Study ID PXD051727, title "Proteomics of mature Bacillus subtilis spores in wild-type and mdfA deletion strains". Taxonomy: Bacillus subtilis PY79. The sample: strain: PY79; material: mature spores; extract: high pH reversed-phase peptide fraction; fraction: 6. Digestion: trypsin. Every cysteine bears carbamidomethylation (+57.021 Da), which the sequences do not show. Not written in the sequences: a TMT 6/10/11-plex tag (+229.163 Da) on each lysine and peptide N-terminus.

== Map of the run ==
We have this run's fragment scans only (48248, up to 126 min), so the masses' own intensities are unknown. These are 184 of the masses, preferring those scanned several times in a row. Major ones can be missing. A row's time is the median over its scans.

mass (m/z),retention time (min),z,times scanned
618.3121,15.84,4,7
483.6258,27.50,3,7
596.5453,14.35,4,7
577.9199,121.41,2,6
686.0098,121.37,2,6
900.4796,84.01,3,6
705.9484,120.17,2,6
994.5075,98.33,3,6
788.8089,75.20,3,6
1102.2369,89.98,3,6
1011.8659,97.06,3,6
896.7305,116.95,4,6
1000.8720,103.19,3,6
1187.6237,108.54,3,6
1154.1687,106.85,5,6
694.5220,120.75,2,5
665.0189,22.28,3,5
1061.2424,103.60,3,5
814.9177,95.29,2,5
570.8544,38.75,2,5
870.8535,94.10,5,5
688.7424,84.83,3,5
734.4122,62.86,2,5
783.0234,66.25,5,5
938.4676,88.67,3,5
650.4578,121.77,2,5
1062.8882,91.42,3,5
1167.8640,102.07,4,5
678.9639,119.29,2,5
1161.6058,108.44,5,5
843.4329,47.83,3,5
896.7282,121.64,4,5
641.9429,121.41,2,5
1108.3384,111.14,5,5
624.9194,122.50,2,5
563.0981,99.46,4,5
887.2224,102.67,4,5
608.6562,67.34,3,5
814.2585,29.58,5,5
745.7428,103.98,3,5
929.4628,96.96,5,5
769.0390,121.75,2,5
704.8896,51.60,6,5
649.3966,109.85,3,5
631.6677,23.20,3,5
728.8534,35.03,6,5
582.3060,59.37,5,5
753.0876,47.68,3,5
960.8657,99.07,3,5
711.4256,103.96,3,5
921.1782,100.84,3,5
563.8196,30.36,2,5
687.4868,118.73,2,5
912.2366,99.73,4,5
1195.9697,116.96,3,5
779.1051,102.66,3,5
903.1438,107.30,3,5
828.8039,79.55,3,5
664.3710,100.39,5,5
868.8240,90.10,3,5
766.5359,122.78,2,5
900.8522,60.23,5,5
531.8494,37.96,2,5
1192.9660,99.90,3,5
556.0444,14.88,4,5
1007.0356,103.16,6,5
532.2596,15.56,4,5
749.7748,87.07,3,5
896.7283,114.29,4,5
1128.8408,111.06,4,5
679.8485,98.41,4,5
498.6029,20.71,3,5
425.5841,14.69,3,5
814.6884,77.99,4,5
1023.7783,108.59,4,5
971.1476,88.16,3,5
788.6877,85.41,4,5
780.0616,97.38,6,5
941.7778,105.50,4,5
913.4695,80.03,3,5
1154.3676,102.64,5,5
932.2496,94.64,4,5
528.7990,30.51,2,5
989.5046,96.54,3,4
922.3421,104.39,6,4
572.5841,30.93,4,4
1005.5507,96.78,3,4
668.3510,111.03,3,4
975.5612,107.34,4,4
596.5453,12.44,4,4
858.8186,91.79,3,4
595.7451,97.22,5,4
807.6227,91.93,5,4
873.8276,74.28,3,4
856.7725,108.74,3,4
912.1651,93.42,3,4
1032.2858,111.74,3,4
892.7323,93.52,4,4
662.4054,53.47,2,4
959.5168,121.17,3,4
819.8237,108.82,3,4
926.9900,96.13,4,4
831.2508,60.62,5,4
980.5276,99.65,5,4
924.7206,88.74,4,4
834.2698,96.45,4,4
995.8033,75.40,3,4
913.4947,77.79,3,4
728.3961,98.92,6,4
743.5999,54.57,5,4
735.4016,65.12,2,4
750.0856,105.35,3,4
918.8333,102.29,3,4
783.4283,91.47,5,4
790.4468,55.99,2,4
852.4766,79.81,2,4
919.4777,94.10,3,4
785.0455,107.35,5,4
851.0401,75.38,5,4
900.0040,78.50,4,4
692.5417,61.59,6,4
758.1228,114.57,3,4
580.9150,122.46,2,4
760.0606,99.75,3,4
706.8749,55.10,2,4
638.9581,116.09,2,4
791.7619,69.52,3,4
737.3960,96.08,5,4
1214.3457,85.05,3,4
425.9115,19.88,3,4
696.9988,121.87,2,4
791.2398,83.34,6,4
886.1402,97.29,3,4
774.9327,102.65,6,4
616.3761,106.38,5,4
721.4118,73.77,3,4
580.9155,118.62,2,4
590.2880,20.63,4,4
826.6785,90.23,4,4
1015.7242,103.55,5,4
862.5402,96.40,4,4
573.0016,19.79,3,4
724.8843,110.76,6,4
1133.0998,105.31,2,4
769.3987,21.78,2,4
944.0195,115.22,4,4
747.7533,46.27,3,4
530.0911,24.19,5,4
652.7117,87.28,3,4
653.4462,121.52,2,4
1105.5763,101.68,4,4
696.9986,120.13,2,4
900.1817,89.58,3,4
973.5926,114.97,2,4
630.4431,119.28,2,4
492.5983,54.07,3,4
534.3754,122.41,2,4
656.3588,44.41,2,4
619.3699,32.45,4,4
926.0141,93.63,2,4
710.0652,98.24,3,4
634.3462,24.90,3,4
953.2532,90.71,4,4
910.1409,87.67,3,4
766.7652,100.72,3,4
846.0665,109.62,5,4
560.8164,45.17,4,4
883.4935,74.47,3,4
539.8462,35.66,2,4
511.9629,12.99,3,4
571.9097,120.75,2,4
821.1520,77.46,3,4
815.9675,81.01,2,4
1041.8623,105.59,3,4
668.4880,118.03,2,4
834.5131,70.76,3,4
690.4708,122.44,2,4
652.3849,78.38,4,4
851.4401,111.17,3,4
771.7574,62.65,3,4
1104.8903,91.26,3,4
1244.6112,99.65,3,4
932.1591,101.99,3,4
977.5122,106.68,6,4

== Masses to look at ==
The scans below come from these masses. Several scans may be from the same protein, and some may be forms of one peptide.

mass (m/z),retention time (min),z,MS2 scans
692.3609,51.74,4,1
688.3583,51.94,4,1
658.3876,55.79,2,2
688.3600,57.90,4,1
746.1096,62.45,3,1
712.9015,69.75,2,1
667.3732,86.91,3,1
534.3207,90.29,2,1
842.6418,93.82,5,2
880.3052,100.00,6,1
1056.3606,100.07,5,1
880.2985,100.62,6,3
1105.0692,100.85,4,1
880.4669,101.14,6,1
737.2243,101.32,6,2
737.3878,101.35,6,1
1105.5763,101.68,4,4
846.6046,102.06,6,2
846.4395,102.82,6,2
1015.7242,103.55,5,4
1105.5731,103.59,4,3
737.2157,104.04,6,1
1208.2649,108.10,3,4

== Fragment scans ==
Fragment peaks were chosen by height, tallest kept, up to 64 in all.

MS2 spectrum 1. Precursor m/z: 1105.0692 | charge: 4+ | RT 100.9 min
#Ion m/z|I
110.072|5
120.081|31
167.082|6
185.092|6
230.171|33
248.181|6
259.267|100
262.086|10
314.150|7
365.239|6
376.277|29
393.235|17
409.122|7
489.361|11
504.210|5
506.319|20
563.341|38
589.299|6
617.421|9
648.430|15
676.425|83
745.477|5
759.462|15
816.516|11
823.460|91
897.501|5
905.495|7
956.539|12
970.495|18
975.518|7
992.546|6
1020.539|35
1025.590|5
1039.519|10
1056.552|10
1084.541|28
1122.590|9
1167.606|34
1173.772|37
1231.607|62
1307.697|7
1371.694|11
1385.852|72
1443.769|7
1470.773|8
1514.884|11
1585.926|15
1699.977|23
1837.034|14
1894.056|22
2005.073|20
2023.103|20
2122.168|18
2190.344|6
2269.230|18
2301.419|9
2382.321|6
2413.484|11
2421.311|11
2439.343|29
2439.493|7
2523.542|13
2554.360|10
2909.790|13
Candidates, best first:
#1 YIGIM[+15.9949]MNFFGVPSFEGIFVEGHNAEPDKAQQIK (confidence 0.90)
Annotated peaks:
- b5, 823.460
- b4, 676.425
- y8, 1385.852
- b3, 563.341
- y6, 1173.772
- tag ion, 230.171
- imm(F), 120.081
- y1, 376.277
- y18, 2439.343
- y11, 1699.977
- y13, 1894.056
- y14-H2O, 2005.073
- y14, 2023.103
- b2, 506.319
- y15, 2122.168
- y16, 2269.230
- b1, 393.235
- b5-CH4SO, 759.462
- y10, 1585.926
- a4, 648.430
- y12, 1837.034
- y5, 816.516
- y2, 489.361
- y9, 1514.884
- y3, 617.421
- int PS, 185.092
- a1, 365.239
- y17, 2382.321
- int PS-H2O, 167.082
- y4, 745.477
- imm(H), 110.072
- int PDKAQQ, 897.501

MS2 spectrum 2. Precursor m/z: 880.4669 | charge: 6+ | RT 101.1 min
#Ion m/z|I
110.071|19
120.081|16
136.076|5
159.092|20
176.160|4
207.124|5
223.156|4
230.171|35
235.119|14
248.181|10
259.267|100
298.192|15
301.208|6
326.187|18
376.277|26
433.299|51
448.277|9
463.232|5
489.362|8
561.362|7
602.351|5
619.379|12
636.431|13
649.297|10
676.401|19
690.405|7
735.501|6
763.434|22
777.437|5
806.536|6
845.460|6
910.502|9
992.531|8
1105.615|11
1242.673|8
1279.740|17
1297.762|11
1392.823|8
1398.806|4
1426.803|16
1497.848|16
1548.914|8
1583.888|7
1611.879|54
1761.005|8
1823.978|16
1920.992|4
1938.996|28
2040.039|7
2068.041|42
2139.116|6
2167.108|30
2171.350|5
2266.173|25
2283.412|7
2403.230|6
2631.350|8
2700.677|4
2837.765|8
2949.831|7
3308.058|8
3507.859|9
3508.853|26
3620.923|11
Candidates, best first:
#1 AFIESYKEANPN[+0.9840]DEVVHIDLYKENIPHIDADVFSGWGK (confidence 0.95)
Annotated peaks:
- b10, 1611.879
- y2, 433.299
- b14, 2068.041
- tag ion, 230.171
- b15, 2167.108
- b13, 1938.996
- b24 iso1, 3508.853
- y1, 376.277
- b16, 2266.173
- y5, 763.434
- imm(W), 159.092
- imm(H), 110.071
- y4, 676.401
- b7-H2O, 1279.740
- b9, 1497.848
- b8, 1426.803
- imm(F), 120.081
- b12, 1823.978
- int PH, 235.119
- y3, 619.379
- b7, 1297.762
- b25, 3620.923
- int PHIDAD, 649.297
- b24, 3507.859
- b2, 448.277
- y6, 910.502
- b19, 2631.350
- b3, 561.362
- a14, 2040.039
- a10, 1583.888
- b4, 690.405
- a15, 2139.116
- b1, 301.208
- b17, 2403.230
- y18 3+, 845.460
- int PH-CO, 207.124
- y3-NH3, 602.351
- int PHID, 463.232
- b5, 777.437
- imm(Y), 136.076
- b13-H2O, 1920.992
- a8, 1398.806

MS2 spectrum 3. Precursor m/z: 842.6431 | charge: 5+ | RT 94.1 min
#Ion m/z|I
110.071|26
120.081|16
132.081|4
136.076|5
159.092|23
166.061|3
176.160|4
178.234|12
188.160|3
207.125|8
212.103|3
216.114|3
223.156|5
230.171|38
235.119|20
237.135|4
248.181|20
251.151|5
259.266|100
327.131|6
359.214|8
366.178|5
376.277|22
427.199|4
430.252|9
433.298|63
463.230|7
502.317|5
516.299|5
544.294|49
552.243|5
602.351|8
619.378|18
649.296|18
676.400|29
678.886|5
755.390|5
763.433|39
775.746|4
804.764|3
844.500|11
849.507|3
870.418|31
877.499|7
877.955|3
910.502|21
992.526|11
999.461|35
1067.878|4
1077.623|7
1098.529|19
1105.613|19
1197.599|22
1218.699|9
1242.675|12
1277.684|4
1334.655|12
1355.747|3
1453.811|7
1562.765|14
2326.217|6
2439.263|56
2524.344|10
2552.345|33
Relative to scan 2, this peptide measures about 1068.58 Da lighter. Shared peaks include that scan's y1, y2, y3, y4, y5 and y6. Shifted by that mass: that scan's b12 to 755.390 (b5 here), b13 to 870.418 (b6 here), b14 to 999.461 (b7 here), b15 to 1098.529 (b8 here), b16 to 1197.599 (b9 here).
Candidates, best first:
#1 EANPNDEVVHIDLYKENIPHIDADVFSGWGK (confidence 0.99)
Annotated peaks:
- y2, 433.298
- b17, 2439.263
- b3, 544.294
- y5, 763.433
- tag ion, 230.171
- b7, 999.461
- b18, 2552.345
- b6, 870.418
- y4, 676.400
- imm(H), 110.071
- imm(W), 159.092
- b9, 1197.599
- y1, 376.277
- y6, 910.502
- int PH, 235.119
- b8, 1098.529
- int PHIDAD, 649.296
- y3, 619.378
- imm(F), 120.081
- b12, 1562.765
- b10, 1334.655
- a18, 2524.344
- b2, 430.252
- b1, 359.214
- y3-NH3, 602.351
- int PH-CO, 207.125
- int PHID, 463.230
- int PND, 327.131
- int HI-CO, 223.156
- int HID, 366.178
- a3, 516.299
- b5, 755.390
- imm(Y), 136.076
- int HI, 251.151
- int VH, 237.135
- b16 3+, 775.746
- int NP, 212.103

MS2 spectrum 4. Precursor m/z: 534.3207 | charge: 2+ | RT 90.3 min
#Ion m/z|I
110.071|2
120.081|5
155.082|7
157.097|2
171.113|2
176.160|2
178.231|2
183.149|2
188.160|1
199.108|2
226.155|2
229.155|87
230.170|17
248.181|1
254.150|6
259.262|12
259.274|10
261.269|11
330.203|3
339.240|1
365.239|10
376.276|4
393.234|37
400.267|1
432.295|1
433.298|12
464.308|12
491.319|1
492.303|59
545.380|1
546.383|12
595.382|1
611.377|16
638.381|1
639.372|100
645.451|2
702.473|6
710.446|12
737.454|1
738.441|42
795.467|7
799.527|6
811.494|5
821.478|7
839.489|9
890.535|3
Candidates, best first:
#1 YVFVTPL (confidence 0.90)
Annotated peaks:
- b3, 639.372
- y2, 229.155
- b2, 492.303
- b4, 738.441
- b1, 393.234
- tag ion, 230.170
- a3, 611.377
- a4, 710.446
- a2, 464.308
- a1, 365.239
- b5, 839.489
- b5-H2O, 821.478
- imm(F), 120.081
- a5, 811.494
- y3, 330.203
- int TP-CO, 171.113
- int TP, 199.108

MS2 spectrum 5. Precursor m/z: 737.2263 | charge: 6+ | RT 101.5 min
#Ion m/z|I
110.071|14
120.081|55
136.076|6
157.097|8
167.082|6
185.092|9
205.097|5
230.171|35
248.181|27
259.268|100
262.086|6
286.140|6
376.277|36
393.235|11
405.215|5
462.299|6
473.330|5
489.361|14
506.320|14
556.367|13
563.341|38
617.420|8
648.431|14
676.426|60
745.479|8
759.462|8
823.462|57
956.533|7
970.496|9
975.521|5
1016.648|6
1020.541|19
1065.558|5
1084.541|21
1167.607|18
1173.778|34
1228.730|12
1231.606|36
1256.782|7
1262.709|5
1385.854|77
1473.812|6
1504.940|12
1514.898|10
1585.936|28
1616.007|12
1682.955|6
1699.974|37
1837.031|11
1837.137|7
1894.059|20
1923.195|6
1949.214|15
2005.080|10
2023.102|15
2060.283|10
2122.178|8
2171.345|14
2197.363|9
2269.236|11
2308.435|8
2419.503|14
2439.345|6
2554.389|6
Candidates, best first:
#1 YIGIM[+15.9949]MNFFGVPSFEGIFVEGHNAEPDKAQQIK isolated at M+1 (confidence 0.90)
#2 YIGIM[+15.9949]MN[+0.9840]FFGVPSFEGIFVEGHNAEPDKAQQIK (confidence 0.05)
Annotated peaks for the first candidate:
- y8, 1385.854
- b4, 676.426
- b5, 823.462
- imm(F), 120.081
- b3, 563.341
- y11, 1699.974
- y1, 376.277
- tag ion, 230.171
- y6, 1173.778
- y10, 1585.936
- y13, 1894.059
- y14, 2023.102
- imm(H), 110.071
- b2, 506.320
- a4, 648.431
- y2, 489.361
- y12, 1837.031
- y16, 2269.236
- b1, 393.235
- y14-H2O, 2005.080
- y9, 1514.898
- int PS, 185.092
- b5-CH4SO, 759.462
- y15, 2122.178
- int GV, 157.097
- y3, 617.420
- y4, 745.479
- y18, 2439.345
- int VEG, 286.140
- imm(Y), 136.076
- y11-NH3, 1682.955
- int PS-H2O, 167.082
- int FG, 205.097

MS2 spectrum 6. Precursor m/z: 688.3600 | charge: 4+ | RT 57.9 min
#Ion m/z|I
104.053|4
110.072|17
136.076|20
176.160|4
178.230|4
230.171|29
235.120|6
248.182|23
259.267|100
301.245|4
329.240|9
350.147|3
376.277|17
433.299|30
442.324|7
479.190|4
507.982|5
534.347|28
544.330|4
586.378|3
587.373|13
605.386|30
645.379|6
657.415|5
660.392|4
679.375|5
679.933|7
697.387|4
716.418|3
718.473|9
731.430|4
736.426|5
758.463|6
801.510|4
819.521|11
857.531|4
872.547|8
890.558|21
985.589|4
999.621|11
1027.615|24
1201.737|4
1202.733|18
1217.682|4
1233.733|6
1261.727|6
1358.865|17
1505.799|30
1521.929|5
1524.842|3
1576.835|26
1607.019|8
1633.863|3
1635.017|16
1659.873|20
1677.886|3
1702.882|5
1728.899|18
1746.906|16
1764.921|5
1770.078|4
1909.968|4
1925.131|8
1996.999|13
Candidates, best first:
#1 VLYITAHPHDEATSYSMATGK (confidence 0.99)
Annotated peaks:
- y2, 433.299
- b3, 605.386
- b11, 1505.799
- tag ion, 230.171
- y3, 534.347
- b12, 1576.835
- b7, 1027.615
- b6, 890.558
- b13-H2O, 1659.873
- imm(Y), 136.076
- y1, 376.277
- imm(H), 110.072
- b14-H2O, 1746.906
- b16-H2O, 1996.999
- b3-H2O, 587.373
- a7, 999.621
- b5, 819.521
- b4, 718.473
- b1, 329.240
- b6-H2O, 872.547
- b2, 442.324
- b9, 1261.727
- int HP, 235.120
- a9, 1233.733
- b14, 1764.921
- y5, 736.426
- a1, 301.245
- imm(M), 104.053
- int PHDE, 479.190
- b5-H2O, 801.510
- b15-H2O, 1909.968
- int PHD, 350.147
- b13, 1677.886

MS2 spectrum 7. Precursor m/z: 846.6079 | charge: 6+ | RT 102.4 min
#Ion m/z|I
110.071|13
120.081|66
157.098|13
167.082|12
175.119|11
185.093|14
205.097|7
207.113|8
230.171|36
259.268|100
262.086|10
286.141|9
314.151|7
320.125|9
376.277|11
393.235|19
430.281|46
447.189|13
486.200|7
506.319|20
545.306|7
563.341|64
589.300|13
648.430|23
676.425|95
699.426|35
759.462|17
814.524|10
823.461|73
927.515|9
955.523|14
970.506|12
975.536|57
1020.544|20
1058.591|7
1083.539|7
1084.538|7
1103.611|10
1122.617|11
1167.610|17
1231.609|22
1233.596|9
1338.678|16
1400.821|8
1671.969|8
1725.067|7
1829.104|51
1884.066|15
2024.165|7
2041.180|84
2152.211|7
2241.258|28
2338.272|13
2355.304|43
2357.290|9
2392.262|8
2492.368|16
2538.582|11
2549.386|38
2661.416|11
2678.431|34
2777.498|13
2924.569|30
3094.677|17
Candidates, best first:
#1 YIGIM[+15.9949]M[+15.9949]NFFGVPSFDGIFVEGHNAEPDKAQQIKEDAIAR (confidence 0.99)
Annotated peaks:
- b4, 676.425
- y14, 2041.180
- b5, 823.461
- imm(F), 120.081
- b3, 563.341
- y22 3+, 975.536
- y12, 1829.104
- y4, 430.281
- y17, 2355.304
- y19, 2549.386
- tag ion, 230.171
- y20, 2678.431
- y22, 2924.569
- y16, 2241.258
- a4, 648.430
- b8, 1231.609
- b2, 506.319
- b7-CH4SO, 1020.544
- b1, 393.235
- b8-CH4SO, 1167.610
- y24, 3094.677
- b5-CH4SO, 759.462
- y18, 2492.368
- int PS, 185.093
- int PSFD, 447.189
- y17-NH3, 2338.272
- int GV, 157.098
- imm(H), 110.071
- y21, 2777.498
- int PS-H2O, 167.082
- b6, 970.506
- y1, 175.119
- y20-NH3, 2661.416
- int M[+15.9949]N, 262.086
- int DGI, 286.141
- int FDG, 320.125
- y10, 1400.821
- y15-H2O, 2152.211
- b7, 1084.538
- y5, 545.306
- int FG, 205.097
- y14-NH3, 2024.165

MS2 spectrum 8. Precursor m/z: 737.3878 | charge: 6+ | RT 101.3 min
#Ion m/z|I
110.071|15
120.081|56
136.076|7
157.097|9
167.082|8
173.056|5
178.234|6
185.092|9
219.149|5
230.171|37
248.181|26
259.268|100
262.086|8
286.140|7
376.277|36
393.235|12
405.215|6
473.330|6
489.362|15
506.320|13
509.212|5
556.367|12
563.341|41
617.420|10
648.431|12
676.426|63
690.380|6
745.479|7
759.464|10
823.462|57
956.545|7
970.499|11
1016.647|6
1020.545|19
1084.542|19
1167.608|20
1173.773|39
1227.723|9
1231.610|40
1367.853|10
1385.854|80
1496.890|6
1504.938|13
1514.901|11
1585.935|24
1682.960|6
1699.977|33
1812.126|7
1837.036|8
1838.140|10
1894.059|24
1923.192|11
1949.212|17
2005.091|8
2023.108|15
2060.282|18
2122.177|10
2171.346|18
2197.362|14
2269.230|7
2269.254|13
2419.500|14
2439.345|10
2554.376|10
Against scan 7, this peptide measures about 655.32 Da lighter. Recurring here: scan 7's b1, b2, b3, b4, b5, b6, b7 and b8. Moved by the same mass: scan 7's y12 to 1173.773 (y6 here), y14 to 1385.854 (y8 here), y16 to 1585.935 (y10 here), y17 to 1699.977 (y11 here), y18 to 1837.036 (y12 here).
Candidates, best first:
#1 YIGIM[+15.9949]M[+15.9949]NFFGVPSFDGIFVEGHNAEPDKAQQIK (confidence 0.99)
Annotated peaks:
- y8, 1385.854
- b4, 676.426
- b5, 823.462
- imm(F), 120.081
- b3, 563.341
- b8, 1231.610
- y6, 1173.773
- tag ion, 230.171
- y1, 376.277
- y11, 1699.977
- y13, 1894.059
- y10, 1585.935
- b8-CH4SO, 1167.608
- b7, 1084.542
- b7-CH4SO, 1020.545
- imm(H), 110.071
- y2, 489.362
- y14, 2023.108
- b2, 506.320
- a4, 648.431
- b1, 393.235
- y9, 1514.901
- b6, 970.499
- y3, 617.420
- y15, 2122.177
- y8-H2O, 1367.853
- b5-CH4SO, 759.464
- y19, 2554.376
- y18, 2439.345
- int PS, 185.092
- int GV, 157.097
- int M[+15.9949]N, 262.086
- y14-H2O, 2005.091
- int PS-H2O, 167.082
- y12, 1837.036
- y16, 2269.230
- int DGI, 286.140
- imm(Y), 136.076
- y4, 745.479
- y11-NH3, 1682.960
- y9-H2O, 1496.890
- int DG, 173.056

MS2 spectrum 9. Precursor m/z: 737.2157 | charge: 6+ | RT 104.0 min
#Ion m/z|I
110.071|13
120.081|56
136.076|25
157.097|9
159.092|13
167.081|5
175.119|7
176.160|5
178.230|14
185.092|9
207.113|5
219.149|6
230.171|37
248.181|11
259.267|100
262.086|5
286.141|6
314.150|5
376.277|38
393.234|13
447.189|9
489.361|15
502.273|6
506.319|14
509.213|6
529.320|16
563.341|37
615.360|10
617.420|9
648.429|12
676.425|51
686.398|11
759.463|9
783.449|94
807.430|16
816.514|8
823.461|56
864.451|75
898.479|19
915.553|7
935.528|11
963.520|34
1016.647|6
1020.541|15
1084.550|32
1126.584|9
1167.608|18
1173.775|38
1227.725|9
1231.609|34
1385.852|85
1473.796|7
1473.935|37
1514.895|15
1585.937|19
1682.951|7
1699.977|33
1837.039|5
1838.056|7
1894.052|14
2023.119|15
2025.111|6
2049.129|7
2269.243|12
Relative to scan 1, the neutral mass is about 1.00 Da heavier. Recurring here: scan 1's y8, y9, y10, y11, y12, y13, y14 and y16.
Candidates, best first:
#1 YIGIM[+15.9949]MN[+0.9840]FFGVPSFEGIFVEGHNAEPDKAQQIK (confidence 0.70)
#2 YIGIM[+15.9949]MNFFGVPSFEGIFVEGHNAEPDKAQQIK isolated at M+1 (confidence 0.20)
Annotated peaks for the first candidate:
- y8, 1385.852
- imm(F), 120.081
- b5, 823.461
- b4, 676.425
- y1, 376.277
- y6, 1173.775
- b3, 563.341
- tag ion, 230.171
- y11, 1699.977
- imm(Y), 136.076
- y10, 1585.937
- y10 3+, 529.320
- y2, 489.361
- y14, 2023.119
- y9, 1514.895
- y13, 1894.052
- b2, 506.319
- imm(H), 110.071
- b1, 393.234
- y16, 2269.243
- a4, 648.429
- y3, 617.420
- int PS, 185.092
- b5-CH4SO, 759.463
- int GV, 157.097
- y5, 816.514
- y12 iso1, 1838.056
- y11-NH3, 1682.951
- int VEG, 286.141
- y12, 1837.039
- int PS-H2O, 167.081

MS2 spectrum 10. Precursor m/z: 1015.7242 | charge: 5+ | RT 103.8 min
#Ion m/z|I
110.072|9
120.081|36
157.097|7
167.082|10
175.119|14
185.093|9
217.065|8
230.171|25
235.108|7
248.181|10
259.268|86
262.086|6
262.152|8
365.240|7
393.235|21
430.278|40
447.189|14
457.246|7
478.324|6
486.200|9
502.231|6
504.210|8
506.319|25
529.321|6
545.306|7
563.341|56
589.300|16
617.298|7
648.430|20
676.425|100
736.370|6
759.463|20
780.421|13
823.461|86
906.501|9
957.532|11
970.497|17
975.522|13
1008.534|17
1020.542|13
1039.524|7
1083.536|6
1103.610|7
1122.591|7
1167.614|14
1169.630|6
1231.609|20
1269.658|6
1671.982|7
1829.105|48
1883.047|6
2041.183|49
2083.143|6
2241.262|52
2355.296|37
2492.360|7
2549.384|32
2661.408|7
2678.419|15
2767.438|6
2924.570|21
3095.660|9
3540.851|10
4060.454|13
Same neutral mass as scan 7, in a different charge state. Shared peaks include that scan's y14, y16, y17, y18, y19, y20, y22 and y22 3+.
Candidates, best first:
#1 YIGIM[+15.9949]M[+15.9949]NFFGVPSFDGIFVEGHNAEPDKAQQIKEDAIAR (confidence 0.99)
Annotated peaks:
- b4, 676.425
- b5, 823.461
- b3, 563.341
- y16, 2241.262
- y14, 2041.183
- y12, 1829.105
- y4, 430.278
- y17, 2355.296
- imm(F), 120.081
- y19, 2549.384
- tag ion, 230.171
- b2, 506.319
- b1, 393.235
- y22, 2924.570
- b5-CH4SO, 759.463
- b8, 1231.609
- a4, 648.430
- b6, 970.497
- y20, 2678.419
- int PSFD, 447.189
- b8-CH4SO, 1167.614
- y1, 175.119
- y22 3+, 975.522
- b7-CH4SO, 1020.542
- int PS-H2O, 167.082
- y28, 3540.851
- int PS, 185.093
- b6-CH4SO, 906.501
- imm(H), 110.072
- int PSFDG, 504.210
- y18, 2492.360
- a1, 365.240
- y20-NH3, 2661.408
- y5, 545.306
- int PSFDGI, 617.298
- int GV, 157.097
- int SF, 235.108
- a2, 478.324
- int M[+15.9949]N, 262.086

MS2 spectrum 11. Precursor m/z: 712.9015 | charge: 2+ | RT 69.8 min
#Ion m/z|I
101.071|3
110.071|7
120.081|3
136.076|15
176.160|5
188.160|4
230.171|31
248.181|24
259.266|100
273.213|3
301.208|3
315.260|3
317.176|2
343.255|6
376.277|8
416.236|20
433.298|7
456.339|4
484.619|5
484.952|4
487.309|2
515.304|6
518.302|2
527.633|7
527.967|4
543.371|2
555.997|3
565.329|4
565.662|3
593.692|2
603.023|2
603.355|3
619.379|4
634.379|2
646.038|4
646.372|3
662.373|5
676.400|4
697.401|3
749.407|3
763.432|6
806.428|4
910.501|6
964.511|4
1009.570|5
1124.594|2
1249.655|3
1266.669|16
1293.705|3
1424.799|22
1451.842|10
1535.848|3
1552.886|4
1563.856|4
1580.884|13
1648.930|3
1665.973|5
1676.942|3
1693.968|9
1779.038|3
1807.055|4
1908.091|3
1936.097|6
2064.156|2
Compared with scan 3, the neutral mass is about 2784.39 Da lighter. The peaks in common include scan 3's y1, y2, y3, y4, y5 and y6.
Candidates, best first:
#1 ADVFSGWGK (confidence 0.99)
Annotated peaks:
- tag ion, 230.171
- parent, 1424.799
- b2, 416.236
- y1, 376.277
- y2, 433.298
- y6, 910.501
- b3, 515.304
- y5, 763.432
- b4, 662.373
- y7, 1009.570
- y4, 676.400
- b6, 806.428
- y3, 619.379
- b1, 301.208
- a1, 273.213
- imm(F), 120.081
- b5, 749.407
- y8, 1124.594
- a3, 487.309
- a4, 634.379

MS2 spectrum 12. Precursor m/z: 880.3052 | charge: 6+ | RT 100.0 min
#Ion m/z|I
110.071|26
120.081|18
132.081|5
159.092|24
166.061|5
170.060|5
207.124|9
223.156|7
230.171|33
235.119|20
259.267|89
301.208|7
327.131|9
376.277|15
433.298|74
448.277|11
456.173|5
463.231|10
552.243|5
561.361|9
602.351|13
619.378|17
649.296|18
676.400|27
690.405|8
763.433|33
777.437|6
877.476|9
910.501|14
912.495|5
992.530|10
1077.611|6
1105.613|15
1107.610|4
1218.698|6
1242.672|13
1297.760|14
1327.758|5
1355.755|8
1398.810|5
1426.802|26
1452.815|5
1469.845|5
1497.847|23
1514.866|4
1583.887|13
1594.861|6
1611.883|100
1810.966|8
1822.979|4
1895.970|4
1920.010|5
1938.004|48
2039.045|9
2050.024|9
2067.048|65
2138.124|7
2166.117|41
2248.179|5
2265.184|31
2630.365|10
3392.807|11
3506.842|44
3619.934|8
Against scan 2, this peptide measures about 0.97 Da lighter. The peaks in common include scan 2's b9, b10, y1, y2, y3, y4, y5 and y6. Moved by the same mass: that scan's b12 to 1822.979, b13 to 1938.004, b14 to 2067.048, b15 to 2166.117, b16 to 2265.184.
Candidates, best first:
#1 AFIESYKEANPNDEVVHIDLYKENIPHIDADVFSGWGK (confidence 0.99)
Annotated peaks:
- b10, 1611.883
- y2, 433.298
- b14, 2067.048
- b13, 1938.004
- b24, 3506.842
- b15, 2166.117
- y5, 763.433
- tag ion, 230.171
- b16, 2265.184
- y4, 676.400
- b8, 1426.802
- imm(H), 110.071
- imm(W), 159.092
- b9, 1497.847
- int PH, 235.119
- int PHIDAD, 649.296
- imm(F), 120.081
- y3, 619.378
- y1, 376.277
- y6, 910.501
- b7, 1297.760
- y3-NH3, 602.351
- a10, 1583.887
- b23, 3392.807
- b2, 448.277
- int PHID, 463.231
- b19, 2630.365
- int PH-CO, 207.124
- b14-NH3, 2050.024
- b3, 561.361
- a14, 2039.045
- int PND, 327.131
- b25, 3619.934
- b4, 690.405
- b1, 301.208
- a15, 2138.124
- b10-NH3, 1594.861
- b5, 777.437
- b16-NH3, 2248.179
- b13-H2O, 1920.010
- a8, 1398.810
- int PNDE, 456.173
- a9, 1469.845
- b12, 1822.979

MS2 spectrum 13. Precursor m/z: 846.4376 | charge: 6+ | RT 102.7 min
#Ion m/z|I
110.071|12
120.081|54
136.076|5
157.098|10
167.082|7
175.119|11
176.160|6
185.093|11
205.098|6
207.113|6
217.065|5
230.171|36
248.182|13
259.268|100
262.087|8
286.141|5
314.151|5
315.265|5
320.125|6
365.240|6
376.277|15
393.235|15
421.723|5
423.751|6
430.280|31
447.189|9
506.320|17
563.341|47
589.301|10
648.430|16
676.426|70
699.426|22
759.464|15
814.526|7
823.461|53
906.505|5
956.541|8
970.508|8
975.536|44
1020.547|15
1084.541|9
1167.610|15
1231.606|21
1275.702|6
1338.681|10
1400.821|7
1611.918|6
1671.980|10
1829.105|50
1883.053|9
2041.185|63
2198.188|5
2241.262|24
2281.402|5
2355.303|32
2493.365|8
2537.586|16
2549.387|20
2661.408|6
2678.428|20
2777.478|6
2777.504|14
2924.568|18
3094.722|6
Against scan 1, the neutral mass is about 656.33 Da heavier. The peaks in common include scan 1's b1, b2, b3, b4 and b5.
Candidates, best first:
#1 YIGIM[+15.9949]MN[+0.9840]FFGVPSFEGIFVEGHNAEPDKAQQIKEDAIAR (confidence 0.60)
#2 YIGIM[+15.9949]MNFFGVPSFEGIFVEGHNAEPDKAQQIKEDAIAR isolated at M+1 (confidence 0.30)
Annotated peaks for the first candidate:
- b4, 676.426
- y14, 2041.185
- imm(F), 120.081
- b5, 823.461
- y12, 1829.105
- b3, 563.341
- y22 3+, 975.536
- tag ion, 230.171
- y17, 2355.303
- y4, 430.280
- y16, 2241.262
- y19, 2549.387
- y20, 2678.428
- y22, 2924.568
- b2, 506.320
- a4, 648.430
- b1, 393.235
- b5-CH4SO, 759.464
- y21, 2777.504
- imm(H), 110.071
- int PS, 185.093
- y1, 175.119
- int GV, 157.098
- y10, 1400.821
- int PS-H2O, 167.082
- y20-NH3, 2661.408
- int FG, 205.098
- a1, 365.240
- imm(Y), 136.076
- int VEG, 286.141

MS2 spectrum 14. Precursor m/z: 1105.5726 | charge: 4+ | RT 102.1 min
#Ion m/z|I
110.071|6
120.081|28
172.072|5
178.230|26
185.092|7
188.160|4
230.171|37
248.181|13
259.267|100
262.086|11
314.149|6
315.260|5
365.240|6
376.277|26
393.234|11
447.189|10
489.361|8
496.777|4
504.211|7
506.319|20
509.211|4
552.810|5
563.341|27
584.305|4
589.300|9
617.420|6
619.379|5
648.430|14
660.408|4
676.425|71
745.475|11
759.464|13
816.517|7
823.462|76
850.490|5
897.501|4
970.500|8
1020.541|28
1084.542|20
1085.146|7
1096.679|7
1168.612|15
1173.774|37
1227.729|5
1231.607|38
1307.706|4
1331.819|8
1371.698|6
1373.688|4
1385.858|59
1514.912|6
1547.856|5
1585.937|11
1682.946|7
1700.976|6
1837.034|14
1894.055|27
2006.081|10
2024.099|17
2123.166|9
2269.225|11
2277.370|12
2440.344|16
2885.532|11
The same neutral mass as scan 8, in a different charge state. Shared peaks include that scan's y4, y6, y8, y9, y10, y12, y13 and y16.
Candidates, best first:
#1 YIGIM[+15.9949]M[+15.9949]NFFGVPSFDGIFVEGHNAEPDKAQQIK (confidence 0.99)
Annotated peaks:
- b5, 823.462
- b4, 676.425
- y8, 1385.858
- b8, 1231.607
- y6, 1173.774
- tag ion, 230.171
- b7-CH4SO, 1020.541
- imm(F), 120.081
- b3, 563.341
- y13, 1894.055
- y1, 376.277
- b7, 1084.542
- b2, 506.319
- a4, 648.430
- y12, 1837.034
- b5-CH4SO, 759.464
- b1, 393.234
- y22, 2885.532
- y16, 2269.225
- int M[+15.9949]N, 262.086
- y4, 745.475
- y10, 1585.937
- y14-NH3, 2006.081
- int PSFD, 447.189
- b6, 970.500
- y2, 489.361
- int PSFDG, 504.211
- y5, 816.517
- y11-NH3, 1682.946
- int PS, 185.092
- y9, 1514.912
- b10-CH4SO, 1371.698
- imm(H), 110.071
- a1, 365.240
- y3, 617.420
- y11 2+, 850.490
- int PDKAQQ, 897.501

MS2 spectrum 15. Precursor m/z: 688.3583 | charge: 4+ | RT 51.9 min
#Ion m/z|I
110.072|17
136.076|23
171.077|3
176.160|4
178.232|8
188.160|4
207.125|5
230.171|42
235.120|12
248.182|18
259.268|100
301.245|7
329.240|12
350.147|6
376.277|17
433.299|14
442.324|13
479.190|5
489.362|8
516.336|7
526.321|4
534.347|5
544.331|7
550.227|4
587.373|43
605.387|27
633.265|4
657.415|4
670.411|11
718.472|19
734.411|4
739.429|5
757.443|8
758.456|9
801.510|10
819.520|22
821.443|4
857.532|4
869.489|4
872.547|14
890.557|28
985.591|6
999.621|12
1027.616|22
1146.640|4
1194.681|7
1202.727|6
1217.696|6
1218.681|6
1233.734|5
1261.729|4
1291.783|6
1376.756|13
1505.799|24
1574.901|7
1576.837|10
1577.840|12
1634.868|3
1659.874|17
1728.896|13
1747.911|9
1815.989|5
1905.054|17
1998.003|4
Same precursor as scan 6, but 6 min earlier. Recurring here: scan 6's b6, b7, b9, b11, b12, y1, y2 and y3.
Candidates, best first:
#1 VLYITAHPHDEATSYSMATGK (confidence 0.99)
Annotated peaks:
- b3-H2O, 587.373
- tag ion, 230.171
- b6, 890.557
- b3, 605.387
- b11, 1505.799
- imm(Y), 136.076
- b5, 819.520
- b7, 1027.616
- b4, 718.472
- y1, 376.277
- imm(H), 110.072
- b13-H2O, 1659.874
- b6-H2O, 872.547
- y2, 433.299
- b10, 1376.756
- b2, 442.324
- a7, 999.621
- b12 iso1, 1577.840
- int HP, 235.120
- b1, 329.240
- b5-H2O, 801.510
- b12, 1576.837
- y3-H2O, 516.336
- a1, 301.245
- int PHD, 350.147
- a9, 1233.734
- int PHDE, 479.190
- y3, 534.347
- int HP-CO, 207.125
- int PHDEA, 550.227
- b9, 1261.729

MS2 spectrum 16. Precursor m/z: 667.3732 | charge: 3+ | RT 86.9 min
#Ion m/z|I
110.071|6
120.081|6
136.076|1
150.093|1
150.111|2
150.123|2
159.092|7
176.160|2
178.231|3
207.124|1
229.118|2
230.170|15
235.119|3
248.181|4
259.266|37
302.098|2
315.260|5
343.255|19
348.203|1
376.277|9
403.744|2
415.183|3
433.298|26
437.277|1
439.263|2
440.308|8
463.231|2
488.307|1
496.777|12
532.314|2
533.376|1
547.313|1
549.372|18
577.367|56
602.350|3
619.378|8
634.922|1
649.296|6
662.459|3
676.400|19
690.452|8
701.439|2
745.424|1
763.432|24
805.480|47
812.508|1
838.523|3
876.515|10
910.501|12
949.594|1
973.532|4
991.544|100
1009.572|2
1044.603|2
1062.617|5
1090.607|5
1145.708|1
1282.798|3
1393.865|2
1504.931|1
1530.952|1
Against scan 11, the neutral mass is about 575.31 Da heavier. Recurring here: that scan's y1, y2, y3, y4, y5, y6 and y7. Shifted by that mass: that scan's b1 to 876.515 (b6 here), b2 to 991.544 (b7 here), b3 to 1090.607 (b8 here).
Candidates, best first:
#1 IPHIDADVFSGWGK (confidence 0.99)
Annotated peaks:
- b7, 991.544
- b3, 577.367
- b5, 805.480
- y2, 433.298
- y5, 763.432
- y4, 676.400
- b1, 343.255
- a3, 549.372
- tag ion, 230.170
- y6, 910.501
- y7-NH3 2+, 496.777
- b6, 876.515
- y1, 376.277
- y3, 619.378
- b4, 690.452
- b2, 440.308
- imm(W), 159.092
- imm(H), 110.071
- imm(F), 120.081
- int PHIDAD, 649.296
- b8, 1090.607
- a8, 1062.617
- a1, 315.260
- b7-H2O, 973.532
- y3-NH3, 602.350
- a4, 662.459
- int PH, 235.119
- int IDAD, 415.183
- y7, 1009.572
- int PHID, 463.231
- int ID, 229.118
- int DAD, 302.098
- int PH-CO, 207.124
- y5-H2O, 745.424
- int PHI, 348.203

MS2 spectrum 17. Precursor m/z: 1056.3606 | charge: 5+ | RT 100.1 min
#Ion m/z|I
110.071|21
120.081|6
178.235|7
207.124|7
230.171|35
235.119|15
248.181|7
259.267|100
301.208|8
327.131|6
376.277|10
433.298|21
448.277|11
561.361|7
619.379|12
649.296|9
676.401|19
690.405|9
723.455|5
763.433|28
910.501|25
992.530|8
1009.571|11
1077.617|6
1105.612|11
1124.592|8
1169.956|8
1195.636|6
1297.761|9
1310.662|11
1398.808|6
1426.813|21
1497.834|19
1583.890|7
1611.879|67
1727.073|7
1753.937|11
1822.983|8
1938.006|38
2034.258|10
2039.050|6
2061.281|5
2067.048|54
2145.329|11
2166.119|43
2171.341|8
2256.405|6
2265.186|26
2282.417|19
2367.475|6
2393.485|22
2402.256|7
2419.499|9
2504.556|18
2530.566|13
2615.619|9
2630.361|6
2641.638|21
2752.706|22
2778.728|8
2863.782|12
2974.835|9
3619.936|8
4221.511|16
Candidates, best first:
#1 AFIESYKEANPNDEVVHIDLYKENIPHIDADVFSGWGK isolated at M+1 (confidence 0.98)
Annotated peaks:
- b10, 1611.879
- b14, 2067.048
- b15, 2166.119
- b13, 1938.006
- tag ion, 230.171
- y5, 763.433
- b16, 2265.186
- y6, 910.501
- imm(H), 110.071
- y2, 433.298
- b8, 1426.813
- b9, 1497.834
- y4, 676.401
- int PH, 235.119
- y3, 619.379
- y10, 1310.662
- b24 2+, 1753.937
- y7, 1009.571
- b2, 448.277
- y1, 376.277
- b4, 690.405
- int PHIDAD, 649.296
- b7, 1297.761
- y8, 1124.592
- b12, 1822.983
- b25, 3619.936
- b1, 301.208
- a10, 1583.890
- b17, 2402.256
- b3, 561.361
- int PH-CO, 207.124
- y9, 1195.636
- a14, 2039.050
- int PND, 327.131
- a8, 1398.808
- b19, 2630.361
- imm(F), 120.081

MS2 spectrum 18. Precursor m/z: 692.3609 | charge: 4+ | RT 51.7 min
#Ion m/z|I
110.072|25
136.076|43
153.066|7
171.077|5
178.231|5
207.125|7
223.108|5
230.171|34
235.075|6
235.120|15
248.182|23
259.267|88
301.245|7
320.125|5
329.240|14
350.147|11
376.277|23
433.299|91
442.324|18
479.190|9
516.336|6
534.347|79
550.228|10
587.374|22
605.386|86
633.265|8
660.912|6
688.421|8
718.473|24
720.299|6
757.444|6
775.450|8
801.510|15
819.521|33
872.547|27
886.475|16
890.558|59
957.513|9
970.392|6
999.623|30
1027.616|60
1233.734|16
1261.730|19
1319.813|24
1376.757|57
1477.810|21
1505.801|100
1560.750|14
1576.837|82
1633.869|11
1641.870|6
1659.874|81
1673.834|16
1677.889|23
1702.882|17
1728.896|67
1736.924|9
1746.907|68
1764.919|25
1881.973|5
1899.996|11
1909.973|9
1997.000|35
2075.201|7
Compared with scan 6, this peptide measures about 16.00 Da heavier. Recurring here: scan 6's b9, b11, b12, b13, b14, y1, y2 and y3.
Candidates, best first:
#1 VLYITAHPHDEATSYSM[+15.9949]ATGK (confidence 0.99)
Annotated peaks:
- b11, 1505.801
- y2, 433.299
- b3, 605.386
- b12, 1576.837
- b13-H2O, 1659.874
- y3, 534.347
- b14-H2O, 1746.907
- b7, 1027.616
- b6, 890.558
- b10, 1376.757
- imm(Y), 136.076
- b16-H2O, 1997.000
- tag ion, 230.171
- b5, 819.521
- a7, 999.623
- b6-H2O, 872.547
- b14, 1764.919
- imm(H), 110.072
- b4, 718.473
- y1, 376.277
- b13, 1677.889
- b3-H2O, 587.374
- a11, 1477.810
- b9, 1261.730
- b2, 442.324
- a9, 1233.734
- b5-H2O, 801.510
- int HP, 235.120
- b1, 329.240
- int PHD, 350.147
- int PHDEA, 550.228
- int PHDE, 479.190
- b15-H2O, 1909.973
- a14, 1736.924
- y6-CH4SO, 775.450
- y5-CH4SO, 688.421
- a1, 301.245
- int HP-CO, 207.125
- int SM[+15.9949], 235.075
- y3-H2O, 516.336

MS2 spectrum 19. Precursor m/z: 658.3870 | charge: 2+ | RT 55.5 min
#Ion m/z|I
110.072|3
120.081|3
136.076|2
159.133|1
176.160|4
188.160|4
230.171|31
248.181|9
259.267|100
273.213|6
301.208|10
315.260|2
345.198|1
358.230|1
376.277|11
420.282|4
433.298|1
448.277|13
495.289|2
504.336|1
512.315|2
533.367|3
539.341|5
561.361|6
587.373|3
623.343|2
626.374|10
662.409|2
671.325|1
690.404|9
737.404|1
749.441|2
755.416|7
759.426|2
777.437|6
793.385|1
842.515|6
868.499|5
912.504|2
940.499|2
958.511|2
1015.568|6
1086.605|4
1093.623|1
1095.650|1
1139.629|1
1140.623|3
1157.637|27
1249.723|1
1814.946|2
Against scan 12, this peptide measures about 3961.03 Da lighter. The peaks in common include scan 12's b1, b2, b3, b4, b5 and y1.
Candidates, best first:
#1 AFIESYK (confidence 0.99)
Annotated peaks:
- tag ion, 230.171
- b2, 448.277
- y1, 376.277
- y3, 626.374
- b1, 301.208
- b4, 690.404
- y4, 755.416
- a1, 273.213
- y6, 1015.568
- b3, 561.361
- b5, 777.437
- y5, 868.499
- y2, 539.341
- a2, 420.282
- a3, 533.367
- imm(F), 120.081
- a4, 662.409
- imm(Y), 136.076
- a6, 912.504
- b6, 940.499
- a5, 749.441
- b5-H2O, 759.426
- y4-H2O, 737.404

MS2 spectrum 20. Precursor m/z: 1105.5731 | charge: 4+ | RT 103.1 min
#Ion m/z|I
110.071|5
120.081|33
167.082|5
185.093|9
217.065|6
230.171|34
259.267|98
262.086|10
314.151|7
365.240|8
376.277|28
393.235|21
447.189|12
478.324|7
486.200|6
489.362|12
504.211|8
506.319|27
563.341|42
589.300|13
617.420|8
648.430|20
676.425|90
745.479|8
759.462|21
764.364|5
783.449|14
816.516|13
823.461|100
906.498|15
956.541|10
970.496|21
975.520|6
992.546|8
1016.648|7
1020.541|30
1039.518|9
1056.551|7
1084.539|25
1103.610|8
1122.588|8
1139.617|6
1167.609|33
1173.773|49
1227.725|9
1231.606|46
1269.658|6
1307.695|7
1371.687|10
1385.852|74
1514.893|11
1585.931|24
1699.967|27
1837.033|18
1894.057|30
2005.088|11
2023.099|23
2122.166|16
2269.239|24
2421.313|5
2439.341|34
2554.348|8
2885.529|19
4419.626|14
Same precursor as scan 14. Shared peaks include scan 14's y6, y8, y9, y10, y12, y13, y16 and y22.
Candidates, best first:
#1 YIGIM[+15.9949]M[+15.9949]NFFGVPSFDGIFVEGHNAEPDKAQQIK (confidence 0.99)
Annotated peaks:
- b5, 823.461
- b4, 676.425
- y8, 1385.852
- y6, 1173.773
- b8, 1231.606
- b3, 563.341
- y18, 2439.341
- tag ion, 230.171
- b8-CH4SO, 1167.609
- imm(F), 120.081
- y13, 1894.057
- b7-CH4SO, 1020.541
- y1, 376.277
- b2, 506.319
- y11, 1699.967
- b7, 1084.539
- y16, 2269.239
- y10, 1585.931
- y14, 2023.099
- b1, 393.235
- b5-CH4SO, 759.462
- b6, 970.496
- a4, 648.430
- y22, 2885.529
- y12, 1837.033
- y15, 2122.166
- b6-CH4SO, 906.498
- y5, 816.516
- y2, 489.362
- int PSFD, 447.189
- y14-H2O, 2005.088
- y9, 1514.893
- int M[+15.9949]N, 262.086
- int PS, 185.093
- y4, 745.479
- int PSFDG, 504.211
- a1, 365.240
- y3, 617.420
- a7, 1056.551
- a2, 478.324
- imm(H), 110.071
- int PS-H2O, 167.082

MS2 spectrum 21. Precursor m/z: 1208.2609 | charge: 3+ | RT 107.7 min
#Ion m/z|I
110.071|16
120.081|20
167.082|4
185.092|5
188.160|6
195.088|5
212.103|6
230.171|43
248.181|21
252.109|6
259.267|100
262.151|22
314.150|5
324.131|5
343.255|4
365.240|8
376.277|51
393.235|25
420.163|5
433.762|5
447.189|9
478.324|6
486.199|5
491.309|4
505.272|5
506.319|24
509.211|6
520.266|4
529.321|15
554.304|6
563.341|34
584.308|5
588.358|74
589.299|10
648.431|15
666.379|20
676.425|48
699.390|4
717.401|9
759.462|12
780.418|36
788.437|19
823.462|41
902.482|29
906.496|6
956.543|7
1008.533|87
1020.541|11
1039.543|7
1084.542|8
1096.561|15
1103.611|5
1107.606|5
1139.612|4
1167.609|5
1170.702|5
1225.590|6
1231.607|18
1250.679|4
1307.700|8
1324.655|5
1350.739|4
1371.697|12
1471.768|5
Candidates, best first:
#1 YIGIM[+15.9949]MN[+0.9840]FFGVPSFEGIFVEGHNAEPDK isolated at M+2 (confidence 0.65)
#2 YIGIM[+15.9949]MNFFGVPSFEGIFVEGHNAEPDK isolated at M+3 (confidence 0.25)
Annotated peaks for the first candidate:
- y3, 588.358
- y1, 376.277
- b4, 676.425
- tag ion, 230.171
- b5, 823.462
- b3, 563.341
- y6, 902.482
- b1, 393.235
- b2, 506.319
- imm(F), 120.081
- y5, 788.437
- imm(H), 110.071
- y8, 1096.561
- a4, 648.431
- b5-CH4SO, 759.462
- y4, 717.401
- a1, 365.240
- y7, 1039.543
- a2, 478.324
- int HN, 252.109
- int PS, 185.092
- int EGH, 324.131
- int GH, 195.088
- y2, 491.309
- int PS-H2O, 167.082
- y4-H2O, 699.390

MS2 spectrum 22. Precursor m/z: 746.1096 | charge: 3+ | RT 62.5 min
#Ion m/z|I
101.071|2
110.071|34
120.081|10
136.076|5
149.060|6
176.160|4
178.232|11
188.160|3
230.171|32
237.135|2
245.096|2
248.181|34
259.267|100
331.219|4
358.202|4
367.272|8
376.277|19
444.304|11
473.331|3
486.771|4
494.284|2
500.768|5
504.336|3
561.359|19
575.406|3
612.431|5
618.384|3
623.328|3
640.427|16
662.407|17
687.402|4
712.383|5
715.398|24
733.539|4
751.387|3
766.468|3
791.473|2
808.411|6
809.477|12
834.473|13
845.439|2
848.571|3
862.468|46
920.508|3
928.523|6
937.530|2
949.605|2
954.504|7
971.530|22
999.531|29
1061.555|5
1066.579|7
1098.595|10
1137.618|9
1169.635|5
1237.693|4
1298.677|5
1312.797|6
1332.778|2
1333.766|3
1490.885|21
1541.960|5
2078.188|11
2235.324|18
Candidates, best first:
#1 YTEQGPVGLLTDKK (confidence 0.90)
Annotated peaks:
- tag ion, 230.171
- y1, 376.277
- y2 2+, 367.272
- b5, 808.411
- imm(Y), 136.076
- b8, 1061.555
- y2, 733.539
- b3, 623.328
- b4, 751.387
- y3, 848.571
- y4, 949.605
- b2, 494.284
- imm(Q), 101.071

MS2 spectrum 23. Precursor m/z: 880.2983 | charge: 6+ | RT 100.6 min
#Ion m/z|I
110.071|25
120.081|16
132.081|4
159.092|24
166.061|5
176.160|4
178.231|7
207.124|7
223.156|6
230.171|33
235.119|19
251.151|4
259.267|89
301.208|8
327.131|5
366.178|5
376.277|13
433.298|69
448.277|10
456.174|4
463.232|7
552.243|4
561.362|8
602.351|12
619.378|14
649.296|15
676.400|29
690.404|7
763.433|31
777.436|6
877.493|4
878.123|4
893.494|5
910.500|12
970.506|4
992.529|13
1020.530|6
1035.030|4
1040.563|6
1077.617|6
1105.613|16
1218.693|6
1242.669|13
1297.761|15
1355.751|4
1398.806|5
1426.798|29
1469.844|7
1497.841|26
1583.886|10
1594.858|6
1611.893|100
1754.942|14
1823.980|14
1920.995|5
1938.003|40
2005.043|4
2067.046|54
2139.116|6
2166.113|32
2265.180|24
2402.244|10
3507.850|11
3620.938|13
The same precursor as scan 12. Recurring here: that scan's b15, b16, y1, y2, y3, y4, y5 and y6.
Candidates, best first:
#1 AFIESYKEANPNDEVVHIDLYKENIPHIDADVFSGWGK (confidence 0.99)
Annotated peaks:
- b10, 1611.893
- y2, 433.298
- b14, 2067.046
- b13, 1938.003
- tag ion, 230.171
- b15, 2166.113
- y5, 763.433
- b8, 1426.798
- y4, 676.400
- b9, 1497.841
- imm(H), 110.071
- b16, 2265.180
- imm(W), 159.092
- int PH, 235.119
- imm(F), 120.081
- int PHIDAD, 649.296
- b7, 1297.761
- y3, 619.378
- y1, 376.277
- y6, 910.500
- y3-NH3, 602.351
- b2, 448.277
- a10, 1583.886
- b17, 2402.244
- b1, 301.208
- b3, 561.362
- int PH-CO, 207.124
- a9, 1469.844
- b4, 690.404
- int PHID, 463.232
- int HI-CO, 223.156
- b5, 777.436
- b10-NH3, 1594.858
- int PND, 327.131
- b13-NH3, 1920.995
- int HID, 366.178
- a8, 1398.806
- int HI, 251.151
- int PNDE, 456.174

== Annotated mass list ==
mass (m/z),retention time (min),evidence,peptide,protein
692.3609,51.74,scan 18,VLYITAHPHDEATSYSM[+15.9949]ATGK,azoR2
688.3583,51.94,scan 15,VLYITAHPHDEATSYSMATGK,azoR2
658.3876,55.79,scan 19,AFIESYK,azoR2
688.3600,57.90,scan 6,VLYITAHPHDEATSYSMATGK,azoR2
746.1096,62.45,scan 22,YTEQGPVGLLTDKK,azoR2
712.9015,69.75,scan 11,ADVFSGWGK,azoR2
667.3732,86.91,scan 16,IPHIDADVFSGWGK,azoR2
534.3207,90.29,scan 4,YVFVTPL,azoR2
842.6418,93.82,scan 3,EANPNDEVVHIDLYKENIPHIDADVFSGWGK,azoR2
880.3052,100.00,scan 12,AFIESYKEANPNDEVVHIDLYKENIPHIDADVFSGWGK,azoR2
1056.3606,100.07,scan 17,AFIESYKEANPNDEVVHIDLYKENIPHIDADVFSGWGK isolated at M+1,azoR2
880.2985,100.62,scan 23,AFIESYKEANPNDEVVHIDLYKENIPHIDADVFSGWGK,azoR2
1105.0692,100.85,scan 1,YIGIM[+15.9949]MNFFGVPSFEGIFVEGHNAEPDKAQQIK,a variant or close relative of azoR2
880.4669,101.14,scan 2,AFIESYKEANPN[+0.9840]DEVVHIDLYKENIPHIDADVFSGWGK,azoR2
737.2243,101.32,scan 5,YIGIM[+15.9949]MNFFGVPSFEGIFVEGHNAEPDKAQQIK isolated at M+1,a variant or close relative of azoR2
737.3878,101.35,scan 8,YIGIM[+15.9949]M[+15.9949]NFFGVPSFDGIFVEGHNAEPDKAQQIK,azoR2
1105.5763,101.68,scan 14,YIGIM[+15.9949]M[+15.9949]NFFGVPSFDGIFVEGHNAEPDKAQQIK,azoR2
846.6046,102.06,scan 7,YIGIM[+15.9949]M[+15.9949]NFFGVPSFDGIFVEGHNAEPDKAQQIKEDAIAR,azoR2
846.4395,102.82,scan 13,YIGIM[+15.9949]MN[+0.9840]FFGVPSFEGIFVEGHNAEPDKAQQIKEDAIAR (uncertain),a variant or close relative of azoR2
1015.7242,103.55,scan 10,YIGIM[+15.9949]M[+15.9949]NFFGVPSFDGIFVEGHNAEPDKAQQIKEDAIAR,azoR2
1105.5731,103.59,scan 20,YIGIM[+15.9949]M[+15.9949]NFFGVPSFDGIFVEGHNAEPDKAQQIK,azoR2
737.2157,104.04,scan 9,YIGIM[+15.9949]MN[+0.9840]FFGVPSFEGIFVEGHNAEPDKAQQIK (uncertain),a variant or close relative of azoR2
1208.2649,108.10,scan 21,YIGIM[+15.9949]MN[+0.9840]FFGVPSFEGIFVEGHNAEPDK isolated at M+2 (uncertain),a variant or close relative of azoR2

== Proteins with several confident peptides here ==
- Scans 1, 2, 3, 4, 5, 6, 7, 8, 9, 10, 11, 12, 13, 14, 15, 16, 17, 18, 19, 20, 21, 22 and 23: 13 peptides of FMN-dependent NADH:quinone oxidoreductase 2 (azoR2, O32224) or of its close relatives.